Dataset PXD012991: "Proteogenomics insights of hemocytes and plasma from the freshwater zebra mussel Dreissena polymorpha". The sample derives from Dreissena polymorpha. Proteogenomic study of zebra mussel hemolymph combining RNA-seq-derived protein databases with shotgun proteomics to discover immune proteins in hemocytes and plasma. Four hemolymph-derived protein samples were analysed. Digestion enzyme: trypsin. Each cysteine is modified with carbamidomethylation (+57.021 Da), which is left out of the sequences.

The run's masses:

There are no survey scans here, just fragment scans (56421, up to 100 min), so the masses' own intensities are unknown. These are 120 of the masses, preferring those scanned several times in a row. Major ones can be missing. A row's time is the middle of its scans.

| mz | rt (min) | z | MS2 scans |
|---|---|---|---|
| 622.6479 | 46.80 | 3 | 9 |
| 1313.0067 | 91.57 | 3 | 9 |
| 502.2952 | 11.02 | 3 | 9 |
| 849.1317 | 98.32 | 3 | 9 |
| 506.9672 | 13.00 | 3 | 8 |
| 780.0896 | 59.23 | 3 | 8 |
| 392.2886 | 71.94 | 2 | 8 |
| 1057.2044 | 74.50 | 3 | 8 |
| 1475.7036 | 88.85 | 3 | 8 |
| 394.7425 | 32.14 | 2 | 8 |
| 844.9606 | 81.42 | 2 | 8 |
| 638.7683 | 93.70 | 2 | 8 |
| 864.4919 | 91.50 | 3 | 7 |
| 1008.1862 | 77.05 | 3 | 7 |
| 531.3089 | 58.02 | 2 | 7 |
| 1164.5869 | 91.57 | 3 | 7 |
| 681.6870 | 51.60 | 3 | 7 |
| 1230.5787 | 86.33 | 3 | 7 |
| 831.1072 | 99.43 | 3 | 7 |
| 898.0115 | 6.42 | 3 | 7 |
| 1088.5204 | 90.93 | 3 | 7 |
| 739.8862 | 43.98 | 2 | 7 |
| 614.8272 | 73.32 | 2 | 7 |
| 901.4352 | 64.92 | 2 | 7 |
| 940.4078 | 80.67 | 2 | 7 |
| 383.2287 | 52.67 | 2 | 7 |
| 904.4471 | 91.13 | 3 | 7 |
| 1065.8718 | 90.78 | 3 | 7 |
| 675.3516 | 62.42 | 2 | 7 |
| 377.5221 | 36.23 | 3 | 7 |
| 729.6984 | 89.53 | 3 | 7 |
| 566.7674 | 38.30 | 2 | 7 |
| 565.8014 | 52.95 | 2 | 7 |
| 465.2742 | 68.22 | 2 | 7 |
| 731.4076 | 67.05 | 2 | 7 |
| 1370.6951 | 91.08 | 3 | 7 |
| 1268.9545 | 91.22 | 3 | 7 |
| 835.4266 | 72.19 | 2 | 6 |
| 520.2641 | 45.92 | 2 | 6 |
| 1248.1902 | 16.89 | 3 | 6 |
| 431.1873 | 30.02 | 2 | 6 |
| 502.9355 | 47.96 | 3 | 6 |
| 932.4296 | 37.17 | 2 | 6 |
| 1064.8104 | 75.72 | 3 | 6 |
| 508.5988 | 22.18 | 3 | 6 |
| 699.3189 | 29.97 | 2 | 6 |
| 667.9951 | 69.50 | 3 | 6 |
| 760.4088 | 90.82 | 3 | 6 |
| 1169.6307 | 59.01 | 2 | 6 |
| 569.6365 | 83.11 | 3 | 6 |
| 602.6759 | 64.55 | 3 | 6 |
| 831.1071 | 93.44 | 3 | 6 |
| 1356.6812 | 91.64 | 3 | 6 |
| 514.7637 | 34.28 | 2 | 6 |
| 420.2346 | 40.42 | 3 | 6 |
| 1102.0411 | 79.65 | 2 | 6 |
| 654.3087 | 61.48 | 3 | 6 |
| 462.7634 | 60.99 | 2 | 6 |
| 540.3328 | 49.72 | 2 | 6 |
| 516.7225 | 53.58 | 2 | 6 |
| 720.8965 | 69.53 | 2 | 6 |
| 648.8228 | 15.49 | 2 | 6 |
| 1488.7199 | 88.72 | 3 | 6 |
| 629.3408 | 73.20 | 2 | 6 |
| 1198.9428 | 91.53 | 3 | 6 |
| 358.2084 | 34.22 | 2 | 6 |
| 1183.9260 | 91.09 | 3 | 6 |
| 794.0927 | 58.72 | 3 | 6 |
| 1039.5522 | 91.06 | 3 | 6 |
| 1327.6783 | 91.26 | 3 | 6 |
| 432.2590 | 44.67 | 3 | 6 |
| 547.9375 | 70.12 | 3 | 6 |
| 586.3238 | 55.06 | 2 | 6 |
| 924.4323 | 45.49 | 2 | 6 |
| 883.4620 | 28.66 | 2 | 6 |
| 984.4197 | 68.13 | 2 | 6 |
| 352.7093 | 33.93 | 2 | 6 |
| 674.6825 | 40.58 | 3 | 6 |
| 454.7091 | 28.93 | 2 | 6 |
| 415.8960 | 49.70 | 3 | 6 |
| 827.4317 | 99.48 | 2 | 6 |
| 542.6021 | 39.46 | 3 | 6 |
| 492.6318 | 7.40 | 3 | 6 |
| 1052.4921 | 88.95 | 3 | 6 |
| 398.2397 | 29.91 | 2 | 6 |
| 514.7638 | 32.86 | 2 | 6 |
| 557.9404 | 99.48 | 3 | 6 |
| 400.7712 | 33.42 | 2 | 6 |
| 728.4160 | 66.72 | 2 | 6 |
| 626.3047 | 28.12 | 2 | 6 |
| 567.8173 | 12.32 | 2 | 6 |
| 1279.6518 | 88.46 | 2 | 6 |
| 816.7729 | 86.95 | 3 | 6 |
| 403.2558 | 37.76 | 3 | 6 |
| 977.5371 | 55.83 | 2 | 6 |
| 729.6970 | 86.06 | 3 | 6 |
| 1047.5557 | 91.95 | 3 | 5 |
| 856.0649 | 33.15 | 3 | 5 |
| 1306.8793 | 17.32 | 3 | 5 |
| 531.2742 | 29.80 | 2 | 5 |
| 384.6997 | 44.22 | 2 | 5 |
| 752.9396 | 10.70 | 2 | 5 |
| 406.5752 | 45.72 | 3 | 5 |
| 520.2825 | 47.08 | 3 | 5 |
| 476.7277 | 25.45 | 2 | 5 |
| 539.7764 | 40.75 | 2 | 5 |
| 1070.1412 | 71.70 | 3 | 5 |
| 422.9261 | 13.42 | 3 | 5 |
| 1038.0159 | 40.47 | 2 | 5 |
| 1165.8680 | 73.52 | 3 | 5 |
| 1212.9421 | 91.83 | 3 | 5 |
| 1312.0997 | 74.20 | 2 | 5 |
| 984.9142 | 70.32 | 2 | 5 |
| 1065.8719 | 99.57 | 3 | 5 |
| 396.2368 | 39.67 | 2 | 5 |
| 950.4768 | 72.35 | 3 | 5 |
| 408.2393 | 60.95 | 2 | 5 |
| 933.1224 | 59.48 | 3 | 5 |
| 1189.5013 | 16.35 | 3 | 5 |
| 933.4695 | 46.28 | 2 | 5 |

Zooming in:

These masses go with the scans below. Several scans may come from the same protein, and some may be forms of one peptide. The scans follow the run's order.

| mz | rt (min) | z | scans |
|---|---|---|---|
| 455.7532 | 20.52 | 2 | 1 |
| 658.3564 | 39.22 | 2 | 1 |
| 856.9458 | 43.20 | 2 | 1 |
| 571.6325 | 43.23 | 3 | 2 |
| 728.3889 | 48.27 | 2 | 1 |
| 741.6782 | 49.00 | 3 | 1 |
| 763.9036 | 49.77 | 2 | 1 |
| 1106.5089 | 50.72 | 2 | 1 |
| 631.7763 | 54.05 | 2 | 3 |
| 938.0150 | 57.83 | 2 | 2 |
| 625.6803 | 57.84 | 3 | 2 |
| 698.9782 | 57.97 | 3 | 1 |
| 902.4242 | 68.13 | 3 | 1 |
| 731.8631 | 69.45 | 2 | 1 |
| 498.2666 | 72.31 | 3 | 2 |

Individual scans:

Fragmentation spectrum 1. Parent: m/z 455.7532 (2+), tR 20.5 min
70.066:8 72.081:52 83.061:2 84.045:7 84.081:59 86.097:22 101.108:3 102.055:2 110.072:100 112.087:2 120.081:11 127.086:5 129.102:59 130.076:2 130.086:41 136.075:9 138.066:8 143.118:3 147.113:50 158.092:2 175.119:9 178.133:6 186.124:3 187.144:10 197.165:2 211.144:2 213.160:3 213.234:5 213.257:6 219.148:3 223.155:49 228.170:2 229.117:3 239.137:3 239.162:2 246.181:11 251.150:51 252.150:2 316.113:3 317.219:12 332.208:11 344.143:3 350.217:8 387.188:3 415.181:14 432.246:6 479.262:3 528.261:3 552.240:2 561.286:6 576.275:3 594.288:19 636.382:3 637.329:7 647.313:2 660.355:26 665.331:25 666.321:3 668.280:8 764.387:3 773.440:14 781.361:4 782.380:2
Candidate peptides:
1. HLVEDAVK 0.99
Annotation:
m/z 110.072: imm. H
m/z 84.081: imm. K-NH3
m/z 129.102: y1-H2O
m/z 72.081: imm. V
m/z 251.150: b2
m/z 147.113: y1
m/z 223.155: a2
m/z 130.086: y1-NH3
m/z 660.355: y6
m/z 665.331: b6
m/z 86.097: imm. L/I
m/z 594.288: b5
m/z 773.440: y7
m/z 415.181: int VEDA
m/z 317.219: y3
m/z 246.181: y2
m/z 332.208: b3-H2O
m/z 350.217: b3
m/z 637.329: a6
m/z 84.045: imm. E-H2O
m/z 432.246: y4
m/z 561.286: y5
m/z 344.143: int VED
m/z 764.387: b7
m/z 479.262: b4
m/z 213.160: int LV
m/z 576.275: b5-H2O
m/z 101.108: imm. K
m/z 316.113: int EDA
m/z 229.117: int VE
m/z 102.055: imm. E
m/z 647.313: b6-H2O
m/z 228.170: y2-H2O

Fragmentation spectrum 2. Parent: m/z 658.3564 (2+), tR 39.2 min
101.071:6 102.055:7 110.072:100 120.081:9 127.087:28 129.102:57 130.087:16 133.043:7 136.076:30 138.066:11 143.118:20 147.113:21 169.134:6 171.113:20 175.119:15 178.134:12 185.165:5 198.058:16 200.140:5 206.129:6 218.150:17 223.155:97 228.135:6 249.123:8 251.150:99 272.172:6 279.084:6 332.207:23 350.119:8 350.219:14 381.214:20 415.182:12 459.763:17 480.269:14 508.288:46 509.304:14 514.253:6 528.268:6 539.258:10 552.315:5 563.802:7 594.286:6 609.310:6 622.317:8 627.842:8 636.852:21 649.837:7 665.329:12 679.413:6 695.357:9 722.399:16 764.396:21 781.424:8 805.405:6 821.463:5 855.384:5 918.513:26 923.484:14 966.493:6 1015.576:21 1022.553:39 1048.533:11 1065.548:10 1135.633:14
Compared with scan 1, this peptide measures about 405.21 Da heavier. Recurring here: scan 1's b2, b3, b5, b6, b7 and y1. Shifted by that mass: scan 1's y5 to 966.493 (y8 here), y6 to 1065.548 (y9 here).
Candidate peptides:
1. HLVEDAVK[Carbamyl]YAK 0.90
Annotation:
m/z 110.072: imm. H
m/z 251.150: b2
m/z 223.155: a2
m/z 129.102: y1-H2O
m/z 136.076: imm. Y
m/z 332.207: b3-H2O
m/z 147.113: y1
m/z 764.396: b7
m/z 171.113: int AV
m/z 143.118: int AV-CO
m/z 381.214: y3
m/z 218.150: y2
m/z 130.087: y1-NH3
m/z 350.219: b3
m/z 415.182: int VEDA
m/z 665.329: b6
m/z 1048.533: y9-NH3
m/z 1065.548: y9
m/z 102.055: imm. E
m/z 649.837: precursor-NH3(2+)
m/z 966.493: y8
m/z 594.286: b5
m/z 552.315: y4
m/z 200.140: y2-H2O

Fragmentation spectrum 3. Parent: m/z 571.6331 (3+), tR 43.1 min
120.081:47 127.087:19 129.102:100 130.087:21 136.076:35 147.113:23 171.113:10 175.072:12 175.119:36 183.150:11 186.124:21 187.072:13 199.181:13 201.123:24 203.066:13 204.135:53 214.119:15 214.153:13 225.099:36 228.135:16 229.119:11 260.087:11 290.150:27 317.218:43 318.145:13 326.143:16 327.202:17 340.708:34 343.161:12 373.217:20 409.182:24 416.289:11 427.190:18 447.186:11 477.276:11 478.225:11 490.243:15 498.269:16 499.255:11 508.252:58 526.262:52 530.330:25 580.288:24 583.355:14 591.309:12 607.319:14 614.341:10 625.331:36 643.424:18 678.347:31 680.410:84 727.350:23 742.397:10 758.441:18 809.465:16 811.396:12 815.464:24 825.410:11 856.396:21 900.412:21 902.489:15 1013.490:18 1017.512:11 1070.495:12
Candidate peptides:
1. SHTTVVADSGDINVIGK 0.99
Annotation:
m/z 129.102: y1-H2O
m/z 508.252: b5-H2O
m/z 204.135: y2
m/z 526.262: b5
m/z 317.218: y3
m/z 625.331: b6
m/z 225.099: b2
m/z 530.330: y5
m/z 201.123: int TV
m/z 409.182: b4-H2O
m/z 815.464: y8
m/z 147.113: y1
m/z 130.087: y1-NH3
m/z 186.124: y2-H2O
m/z 758.441: y7
m/z 427.190: b4
m/z 327.202: int INV
m/z 228.135: int IN
m/z 498.269: a5
m/z 326.143: b3
m/z 214.119: int NV
m/z 902.489: y9
m/z 607.319: b6-H2O
m/z 187.072: int AD
m/z 203.066: int DS
m/z 343.161: int DIN
m/z 811.396: b8
m/z 175.072: int DS-CO
m/z 260.087: int DSG
m/z 478.225: b10(2+)
m/z 229.119: int DI
m/z 1017.512: y10
m/z 416.289: y4
m/z 171.113: int VA

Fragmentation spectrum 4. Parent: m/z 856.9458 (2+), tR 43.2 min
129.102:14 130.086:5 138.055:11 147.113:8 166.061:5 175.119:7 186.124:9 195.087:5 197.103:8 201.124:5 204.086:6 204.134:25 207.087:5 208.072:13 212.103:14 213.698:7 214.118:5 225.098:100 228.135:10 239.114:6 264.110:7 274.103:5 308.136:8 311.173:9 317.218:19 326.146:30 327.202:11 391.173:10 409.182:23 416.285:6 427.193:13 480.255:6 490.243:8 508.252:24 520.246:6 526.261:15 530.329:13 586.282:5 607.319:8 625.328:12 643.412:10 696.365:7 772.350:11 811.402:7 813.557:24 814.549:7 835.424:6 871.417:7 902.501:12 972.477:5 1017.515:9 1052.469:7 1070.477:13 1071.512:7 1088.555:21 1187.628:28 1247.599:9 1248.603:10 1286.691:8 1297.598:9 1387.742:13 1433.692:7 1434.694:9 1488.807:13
Same neutral mass as scan 3, in a different charge state and at about the same time. Shared peaks include that scan's b8, y1, y2, y3, y4, y5, y9 and y10.
Candidate peptides:
1. SHTTVVADSGDINVIGK 0.99
Annotation:
m/z 225.098: b2
m/z 326.146: b3
m/z 1187.628: y12
m/z 204.134: y2
m/z 508.252: b5-H2O
m/z 409.182: b4-H2O
m/z 1088.555: y11
m/z 317.218: y3
m/z 526.261: b5
m/z 129.102: y1-H2O
m/z 530.329: y5
m/z 1387.742: y14
m/z 427.193: b4
m/z 1070.477: b11
m/z 1488.807: y15
m/z 902.501: y9
m/z 625.328: b6
m/z 327.202: int INV
m/z 228.135: int IN
m/z 643.412: y6
m/z 1297.598: b13
m/z 186.124: y2-H2O
m/z 1017.515: y10
m/z 607.319: b6-H2O
m/z 308.136: b3-H2O
m/z 1286.691: y13
m/z 147.113: y1
m/z 197.103: a2
m/z 811.402: b8
m/z 696.365: b7
m/z 1052.469: b11-H2O
m/z 416.285: y4
m/z 239.114: int HT
m/z 214.118: int NV
m/z 130.086: y1-NH3
m/z 274.103: int ADS
m/z 207.087: b2-H2O
m/z 201.124: int TV

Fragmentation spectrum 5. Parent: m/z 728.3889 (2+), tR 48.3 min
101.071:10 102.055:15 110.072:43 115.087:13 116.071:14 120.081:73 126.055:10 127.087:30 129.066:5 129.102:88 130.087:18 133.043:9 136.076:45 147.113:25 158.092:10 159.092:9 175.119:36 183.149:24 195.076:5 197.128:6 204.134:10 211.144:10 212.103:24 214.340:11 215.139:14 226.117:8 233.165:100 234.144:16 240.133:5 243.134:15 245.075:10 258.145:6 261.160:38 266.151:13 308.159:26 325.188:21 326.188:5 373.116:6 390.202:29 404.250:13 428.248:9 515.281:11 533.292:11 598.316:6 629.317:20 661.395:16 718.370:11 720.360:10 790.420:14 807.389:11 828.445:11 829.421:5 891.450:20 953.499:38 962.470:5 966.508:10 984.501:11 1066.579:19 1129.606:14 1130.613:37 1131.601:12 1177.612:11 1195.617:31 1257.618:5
Candidate peptides:
1. FIELYEKEGISK 0.99
Annotation:
m/z 233.165: a2
m/z 129.102: y1-H2O
m/z 120.081: imm. F
m/z 136.076: imm. Y
m/z 261.160: b2
m/z 953.499: y8
m/z 1195.617: y10
m/z 390.202: b3
m/z 147.113: y1
m/z 1066.579: y9
m/z 130.087: y1-NH3
m/z 661.395: y6
m/z 234.144: y2
m/z 243.134: int IE
m/z 102.055: imm. E
m/z 790.420: y7
m/z 215.139: int IE-CO
m/z 404.250: y4
m/z 1177.612: y10-H2O
m/z 533.292: y5
m/z 515.281: y5-H2O
m/z 428.248: int KEGI
m/z 598.316: y10(2+)
m/z 258.145: int EK
m/z 240.133: int EK-H2O

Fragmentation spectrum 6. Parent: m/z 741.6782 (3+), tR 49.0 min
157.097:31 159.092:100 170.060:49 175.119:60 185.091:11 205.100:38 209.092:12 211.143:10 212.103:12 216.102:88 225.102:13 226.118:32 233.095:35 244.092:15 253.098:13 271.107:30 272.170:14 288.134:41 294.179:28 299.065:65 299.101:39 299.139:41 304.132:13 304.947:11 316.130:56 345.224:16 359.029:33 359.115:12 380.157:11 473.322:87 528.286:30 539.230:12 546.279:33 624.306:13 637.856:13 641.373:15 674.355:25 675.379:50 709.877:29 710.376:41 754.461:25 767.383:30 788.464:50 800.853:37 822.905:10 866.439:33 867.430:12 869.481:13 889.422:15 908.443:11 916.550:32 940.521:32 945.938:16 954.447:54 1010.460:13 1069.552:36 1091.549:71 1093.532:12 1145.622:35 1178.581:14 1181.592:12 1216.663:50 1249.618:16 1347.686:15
Candidate peptides:
1. WEMNEDAMANDKLSDGIRK 0.99
Annotation:
m/z 159.092: imm. W
m/z 473.322: y4
m/z 316.130: b2
m/z 954.447: y17(2+)
m/z 675.379: y6
m/z 1216.663: y11
m/z 788.464: y7
m/z 710.376: y13(2+) iso1
m/z 288.134: a2
m/z 1145.622: y10
m/z 916.550: y8
m/z 767.383: y14(2+)
m/z 709.877: y13(2+)
m/z 674.355: y12(2+)
m/z 945.938: y17-NH3(2+)
m/z 1347.686: y12
m/z 1010.460: y18-NH3(2+)
m/z 822.905: y15-H2O(2+)

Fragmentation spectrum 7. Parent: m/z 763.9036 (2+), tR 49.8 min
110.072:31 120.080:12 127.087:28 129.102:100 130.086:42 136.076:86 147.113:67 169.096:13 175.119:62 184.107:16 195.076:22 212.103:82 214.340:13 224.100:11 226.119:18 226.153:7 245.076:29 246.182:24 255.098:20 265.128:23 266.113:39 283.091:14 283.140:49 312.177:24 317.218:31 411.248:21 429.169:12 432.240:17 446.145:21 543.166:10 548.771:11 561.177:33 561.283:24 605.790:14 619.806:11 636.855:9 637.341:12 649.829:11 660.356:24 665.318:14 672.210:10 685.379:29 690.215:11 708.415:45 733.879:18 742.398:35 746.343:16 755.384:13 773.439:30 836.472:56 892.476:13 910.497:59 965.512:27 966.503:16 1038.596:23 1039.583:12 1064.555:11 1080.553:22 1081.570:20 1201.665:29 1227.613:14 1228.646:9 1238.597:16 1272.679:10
Candidate peptides: no peptide assigned

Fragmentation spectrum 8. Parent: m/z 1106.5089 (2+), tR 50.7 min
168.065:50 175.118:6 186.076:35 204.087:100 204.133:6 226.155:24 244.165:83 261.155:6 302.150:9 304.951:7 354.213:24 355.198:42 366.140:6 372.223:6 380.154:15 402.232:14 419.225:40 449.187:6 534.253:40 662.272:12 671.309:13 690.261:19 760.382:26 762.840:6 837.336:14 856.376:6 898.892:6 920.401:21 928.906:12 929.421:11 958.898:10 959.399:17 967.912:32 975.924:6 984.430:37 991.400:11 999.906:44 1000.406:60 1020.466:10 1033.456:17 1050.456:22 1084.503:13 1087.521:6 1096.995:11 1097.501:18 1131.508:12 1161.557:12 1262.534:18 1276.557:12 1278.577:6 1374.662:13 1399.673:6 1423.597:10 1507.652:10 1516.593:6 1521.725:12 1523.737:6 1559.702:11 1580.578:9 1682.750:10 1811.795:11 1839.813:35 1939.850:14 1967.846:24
Candidate peptides: no peptide assigned

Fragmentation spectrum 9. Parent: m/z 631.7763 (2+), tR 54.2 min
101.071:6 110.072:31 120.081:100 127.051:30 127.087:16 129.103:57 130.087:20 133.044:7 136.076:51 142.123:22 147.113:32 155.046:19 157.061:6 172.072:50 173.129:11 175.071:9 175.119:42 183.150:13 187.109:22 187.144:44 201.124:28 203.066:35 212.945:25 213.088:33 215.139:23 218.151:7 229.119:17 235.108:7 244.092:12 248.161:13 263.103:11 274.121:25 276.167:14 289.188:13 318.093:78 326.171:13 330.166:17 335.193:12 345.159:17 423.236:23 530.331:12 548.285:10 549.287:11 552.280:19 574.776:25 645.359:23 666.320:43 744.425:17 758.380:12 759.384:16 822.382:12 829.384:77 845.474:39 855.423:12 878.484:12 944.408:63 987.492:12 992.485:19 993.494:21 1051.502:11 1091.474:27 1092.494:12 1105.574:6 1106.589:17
Candidate peptides:
1. GNFDYNEFTR 0.99
Annotation:
m/z 120.081: imm. F
m/z 829.384: y6
m/z 944.408: y7
m/z 136.076: imm. Y
m/z 172.072: b2
m/z 666.320: y5
m/z 175.119: y1
m/z 1091.474: y8
m/z 423.236: y3
m/z 155.046: b2-NH3
m/z 552.280: y4
m/z 276.167: y2
Probable second peptide in the scan: ITDIACLLHNKYDSTK, charge 3, m/z 631.32; its peaks: y1 147.113, b2 215.139, y2 248.161, b3 330.166, y3 335.193, y7 855.423, y8 992.485

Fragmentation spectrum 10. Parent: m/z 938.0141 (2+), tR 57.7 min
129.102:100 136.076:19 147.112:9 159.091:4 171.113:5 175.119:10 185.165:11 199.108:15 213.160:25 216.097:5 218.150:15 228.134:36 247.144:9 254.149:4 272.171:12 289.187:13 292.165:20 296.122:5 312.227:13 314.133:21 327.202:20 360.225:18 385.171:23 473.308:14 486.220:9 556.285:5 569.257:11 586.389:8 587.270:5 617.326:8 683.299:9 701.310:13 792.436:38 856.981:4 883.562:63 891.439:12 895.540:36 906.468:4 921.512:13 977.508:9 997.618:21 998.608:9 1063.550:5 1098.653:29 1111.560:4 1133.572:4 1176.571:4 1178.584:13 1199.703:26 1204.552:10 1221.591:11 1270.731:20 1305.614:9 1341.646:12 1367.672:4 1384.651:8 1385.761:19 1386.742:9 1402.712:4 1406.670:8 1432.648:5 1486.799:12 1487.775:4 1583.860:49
Candidate peptides:
1. YKPTDATTNPSLILAAAK 0.99
Annotation:
m/z 129.102: y1-H2O
m/z 883.562: y9
m/z 1583.860: y16
m/z 792.436: y16(2+)
m/z 1098.653: y11
m/z 1199.703: y12
m/z 385.171: int PTDA
m/z 314.133: int PTD
m/z 997.618: y10
m/z 292.165: b2
m/z 327.202: int KPT
m/z 1270.731: y13
m/z 136.076: imm. Y
m/z 1385.761: y14
m/z 360.225: y4
m/z 199.108: int PT
m/z 218.150: y2
m/z 473.308: y5
m/z 289.187: y3
m/z 1486.799: y15
m/z 486.220: int PTDAT
m/z 147.112: y1
m/z 586.389: y6
m/z 296.122: int PTD-H2O
m/z 587.270: int PTDATT
m/z 216.097: int TN
m/z 171.113: int PT-CO
m/z 1176.571: b11
m/z 1402.712: b13

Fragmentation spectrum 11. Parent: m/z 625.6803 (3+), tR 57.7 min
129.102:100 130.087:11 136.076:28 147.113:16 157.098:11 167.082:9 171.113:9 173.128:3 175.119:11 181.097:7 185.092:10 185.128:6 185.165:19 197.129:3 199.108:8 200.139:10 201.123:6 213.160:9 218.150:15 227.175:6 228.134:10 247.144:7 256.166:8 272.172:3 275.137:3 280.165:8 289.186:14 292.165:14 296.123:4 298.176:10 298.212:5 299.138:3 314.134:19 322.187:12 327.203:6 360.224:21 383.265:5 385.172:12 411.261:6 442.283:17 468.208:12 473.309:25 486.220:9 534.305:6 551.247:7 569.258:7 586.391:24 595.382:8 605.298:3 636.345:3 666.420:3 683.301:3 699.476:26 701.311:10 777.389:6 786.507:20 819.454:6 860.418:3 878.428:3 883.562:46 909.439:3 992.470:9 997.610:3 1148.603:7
The same neutral mass as scan 10, in a different charge state and at about the same time. Recurring here: scan 10's y1, y2, y3, y4, y5, y6, y9 and y10.
Candidate peptides:
1. YKPTDATTNPSLILAAAK 0.99
Annotation:
m/z 129.102: y1-H2O
m/z 883.562: y9
m/z 136.076: imm. Y
m/z 699.476: y7
m/z 473.309: y5
m/z 586.391: y6
m/z 360.224: y4
m/z 786.507: y8
m/z 314.134: int PTD
m/z 442.283: y9(2+)
m/z 147.113: y1
m/z 218.150: y2
m/z 292.165: b2
m/z 289.186: y3
m/z 385.172: int PTDA
m/z 157.098: int PS-CO
m/z 130.087: y1-NH3
m/z 185.092: int PS
m/z 200.139: y2-H2O
m/z 298.176: int PSL
m/z 486.220: int PTDAT
m/z 992.470: b9
m/z 167.082: int PS-H2O
m/z 171.113: int PT-CO
m/z 280.165: int PSL-H2O
m/z 199.108: int PT
m/z 595.382: int PSLILA
m/z 256.166: int LAA
m/z 181.097: int PT-H2O
m/z 201.123: y2-NH3
m/z 411.261: int PSLI
m/z 777.389: b7
m/z 185.128: int LA
m/z 227.175: int LI
m/z 327.203: int KPT
m/z 298.212: int ILA
m/z 296.123: int PTD-H2O
m/z 275.137: b2-NH3
m/z 605.298: b5
m/z 860.418: b8-H2O
m/z 878.428: b8
m/z 997.610: y10
m/z 299.138: int NPS

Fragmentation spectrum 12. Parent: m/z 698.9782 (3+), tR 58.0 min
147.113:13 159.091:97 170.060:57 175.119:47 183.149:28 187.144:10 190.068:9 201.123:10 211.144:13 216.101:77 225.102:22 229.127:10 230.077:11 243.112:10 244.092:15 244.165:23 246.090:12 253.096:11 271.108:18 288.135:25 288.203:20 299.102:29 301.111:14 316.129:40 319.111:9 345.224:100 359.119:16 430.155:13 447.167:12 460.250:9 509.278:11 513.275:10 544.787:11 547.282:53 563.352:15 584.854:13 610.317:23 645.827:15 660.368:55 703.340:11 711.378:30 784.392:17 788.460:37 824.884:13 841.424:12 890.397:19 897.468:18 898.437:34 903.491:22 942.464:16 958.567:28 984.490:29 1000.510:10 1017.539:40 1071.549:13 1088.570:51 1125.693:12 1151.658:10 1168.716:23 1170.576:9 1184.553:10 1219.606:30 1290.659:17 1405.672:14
Against scan 6, this peptide measures about 128.10 Da lighter. Recurring here: scan 6's b2. Moved by the same mass: that scan's y4 to 345.224 (y3 here), y6 to 547.282 (y5 here), y7 to 660.368 (y6 here), y8 to 788.460 (y7 here), y10 to 1017.539 (y9 here).
Candidate peptides:
1. WEMNEDAMANDKLSDGIR 0.99
Annotation:
m/z 345.224: y3
m/z 159.091: imm. W
m/z 660.368: y6
m/z 547.282: y5
m/z 1088.570: y10
m/z 175.119: y1
m/z 316.129: b2
m/z 1017.539: y9
m/z 788.460: y7
m/z 1219.606: y11
m/z 288.135: a2
m/z 903.491: y8
m/z 288.203: y2
m/z 890.397: y16(2+)
m/z 1290.659: y12
m/z 359.119: int NED
m/z 645.827: y12(2+)
m/z 244.092: int NE
m/z 1405.672: y13
m/z 430.155: int NEDA
m/z 1071.549: y10-NH3
m/z 824.884: y15(2+)
m/z 246.090: int MN
m/z 447.167: b3
m/z 703.340: y13(2+)
m/z 230.077: int ND
m/z 544.787: y10(2+)
m/z 201.123: int LS
m/z 1000.510: y9-NH3
m/z 460.250: y4

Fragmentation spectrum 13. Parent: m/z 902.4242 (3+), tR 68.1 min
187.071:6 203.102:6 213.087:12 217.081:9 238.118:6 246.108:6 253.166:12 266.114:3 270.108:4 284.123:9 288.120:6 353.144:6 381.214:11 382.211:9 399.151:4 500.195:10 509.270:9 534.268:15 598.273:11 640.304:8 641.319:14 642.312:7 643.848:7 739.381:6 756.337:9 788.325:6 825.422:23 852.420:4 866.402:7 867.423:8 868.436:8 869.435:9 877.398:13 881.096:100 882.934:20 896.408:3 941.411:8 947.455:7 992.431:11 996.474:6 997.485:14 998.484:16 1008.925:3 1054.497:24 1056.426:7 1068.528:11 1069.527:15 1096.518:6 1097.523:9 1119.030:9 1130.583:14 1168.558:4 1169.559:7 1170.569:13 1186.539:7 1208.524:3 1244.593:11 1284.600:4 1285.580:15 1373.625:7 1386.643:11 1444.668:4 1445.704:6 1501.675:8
Candidate peptides:
1. LRELLTTMGDRFTDDEVDEM[Oxidation]FR 0.90
Annotation:
m/z 881.096: precursor-CH4SO(3+)
m/z 1054.497: b18(2+)
m/z 825.422: b14(2+)
m/z 882.934: b15(2+)
m/z 534.268: y4-CH4SO
m/z 1130.583: b10
m/z 253.166: b2-NH3
m/z 992.431: y8-CH4SO
m/z 598.273: y4
m/z 382.211: b3-NH3
m/z 1119.030: b19(2+)
m/z 941.411: y7
m/z 1056.426: y8
m/z 947.455: b16(2+)
m/z 643.848: b11(2+)
m/z 896.408: precursor-H2O(3+)

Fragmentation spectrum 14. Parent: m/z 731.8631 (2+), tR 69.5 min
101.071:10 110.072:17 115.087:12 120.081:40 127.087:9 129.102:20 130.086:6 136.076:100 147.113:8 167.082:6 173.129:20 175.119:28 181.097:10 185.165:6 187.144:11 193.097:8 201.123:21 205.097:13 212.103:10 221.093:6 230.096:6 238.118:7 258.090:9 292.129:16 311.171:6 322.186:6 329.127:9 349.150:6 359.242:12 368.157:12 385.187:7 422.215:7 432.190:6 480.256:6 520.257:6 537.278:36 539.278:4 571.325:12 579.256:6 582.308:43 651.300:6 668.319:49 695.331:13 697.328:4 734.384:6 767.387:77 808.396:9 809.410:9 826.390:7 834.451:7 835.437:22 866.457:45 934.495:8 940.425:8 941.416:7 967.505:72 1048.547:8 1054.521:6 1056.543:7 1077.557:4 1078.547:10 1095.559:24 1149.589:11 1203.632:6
Candidate peptides:
1. FGYQTVVMGASFR 0.99
Annotation:
m/z 136.076: imm. Y
m/z 767.387: y7
m/z 967.505: y9
m/z 668.319: y6
m/z 866.457: y8
m/z 120.081: imm. F
m/z 537.278: y5
m/z 175.119: y1
m/z 1095.559: y10
m/z 201.123: int TV
m/z 173.129: int TV-CO
m/z 292.129: int YQ
m/z 205.097: b2
m/z 368.157: b3
m/z 101.071: imm. Q
m/z 193.097: int GY-CO
m/z 579.256: b5-H2O
m/z 349.150: int GYQ
m/z 480.256: y4
m/z 322.186: y2
m/z 221.093: int GY
m/z 520.257: y5-NH3
m/z 651.300: y6-NH3
m/z 539.278: y10-H2O(2+)
m/z 1077.557: y10-H2O

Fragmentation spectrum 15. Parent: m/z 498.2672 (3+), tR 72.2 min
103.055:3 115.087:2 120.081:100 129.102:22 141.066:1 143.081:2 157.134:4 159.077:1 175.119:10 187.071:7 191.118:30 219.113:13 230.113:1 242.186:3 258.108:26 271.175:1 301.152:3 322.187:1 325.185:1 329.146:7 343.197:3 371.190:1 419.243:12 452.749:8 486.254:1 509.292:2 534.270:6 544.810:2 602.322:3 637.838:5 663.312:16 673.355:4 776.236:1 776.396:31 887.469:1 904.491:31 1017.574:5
Candidate peptides:
1. FAADAIKLEDMLR 0.99
Annotation:
m/z 120.081: imm. F
m/z 776.396: y6
m/z 904.491: y7
m/z 191.118: a2
m/z 258.108: int AAD
m/z 663.312: y5
m/z 219.113: b2
m/z 419.243: y3
m/z 175.119: y1
m/z 452.749: y7(2+)
m/z 329.146: int AADA
m/z 187.071: int AD
m/z 534.270: y4
m/z 637.838: y11(2+)
m/z 1017.574: y8
m/z 673.355: y12(2+)
m/z 602.322: y10(2+)
m/z 242.186: int IK
m/z 143.081: int AA
m/z 544.810: y9(2+)
m/z 115.087: int AA-CO
m/z 509.292: y8(2+)
m/z 371.190: int ADAI
m/z 887.469: y7-NH3
m/z 159.077: int AD-CO
m/z 486.254: int KLED
m/z 271.175: y2-NH3

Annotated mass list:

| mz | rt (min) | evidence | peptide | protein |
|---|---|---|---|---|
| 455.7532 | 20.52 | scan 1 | HLVEDAVK | Transaldolase (A0A9D4HP54) |
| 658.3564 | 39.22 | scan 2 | HLVEDAVK[Carbamyl]YAK | Transaldolase (A0A9D4HP54) |
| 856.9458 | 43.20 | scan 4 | SHTTVVADSGDINVIGK | Transaldolase (A0A9D4HP54) |
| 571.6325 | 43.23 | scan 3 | SHTTVVADSGDINVIGK | Transaldolase (A0A9D4HP54) |
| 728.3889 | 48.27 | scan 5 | FIELYEKEGISK | Transaldolase (A0A9D4HP54) |
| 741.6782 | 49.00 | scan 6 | WEMNEDAMANDKLSDGIRK | Transaldolase (A0A9D4HP54) |
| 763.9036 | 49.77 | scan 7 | unlabelled | - |
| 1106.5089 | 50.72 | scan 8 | unlabelled | - |
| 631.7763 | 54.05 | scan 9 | GNFDYNEFTR | EF-hand domain-containing protein (A0A9D3YE82) |
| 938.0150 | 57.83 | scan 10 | YKPTDATTNPSLILAAAK | Transaldolase (A0A9D4HP54) |
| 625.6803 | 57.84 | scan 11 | YKPTDATTNPSLILAAAK | Transaldolase (A0A9D4HP54) |
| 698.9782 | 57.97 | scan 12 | WEMNEDAMANDKLSDGIR | Transaldolase (A0A9D4HP54) |
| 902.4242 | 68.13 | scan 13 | LRELLTTMGDRFTDDEVDEM[Oxidation]FR | EF-hand domain-containing protein (A0A9D3YE82) |
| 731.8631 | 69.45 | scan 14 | FGYQTVVMGASFR | Transaldolase (A0A9D4HP54) |
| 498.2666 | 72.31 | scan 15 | FAADAIKLEDMLR | Transaldolase (A0A9D4HP54) |

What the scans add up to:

- Scans 1, 2, 3, 4, 5, 6, 10, 11, 12, 14 and 15: 9 peptides of Transaldolase (DPMN_053772, A0A9D4HP54). These scans cover residues 19-53, 59-69, 124-135, 226-238 and 295-326 of its 329 residues.
- Scans 9 and 13: 2 peptides of EF-hand domain-containing protein (DPMN_084397, A0A9D3YE82). These scans cover residues 124-145 and 152-161 of its 172 residues.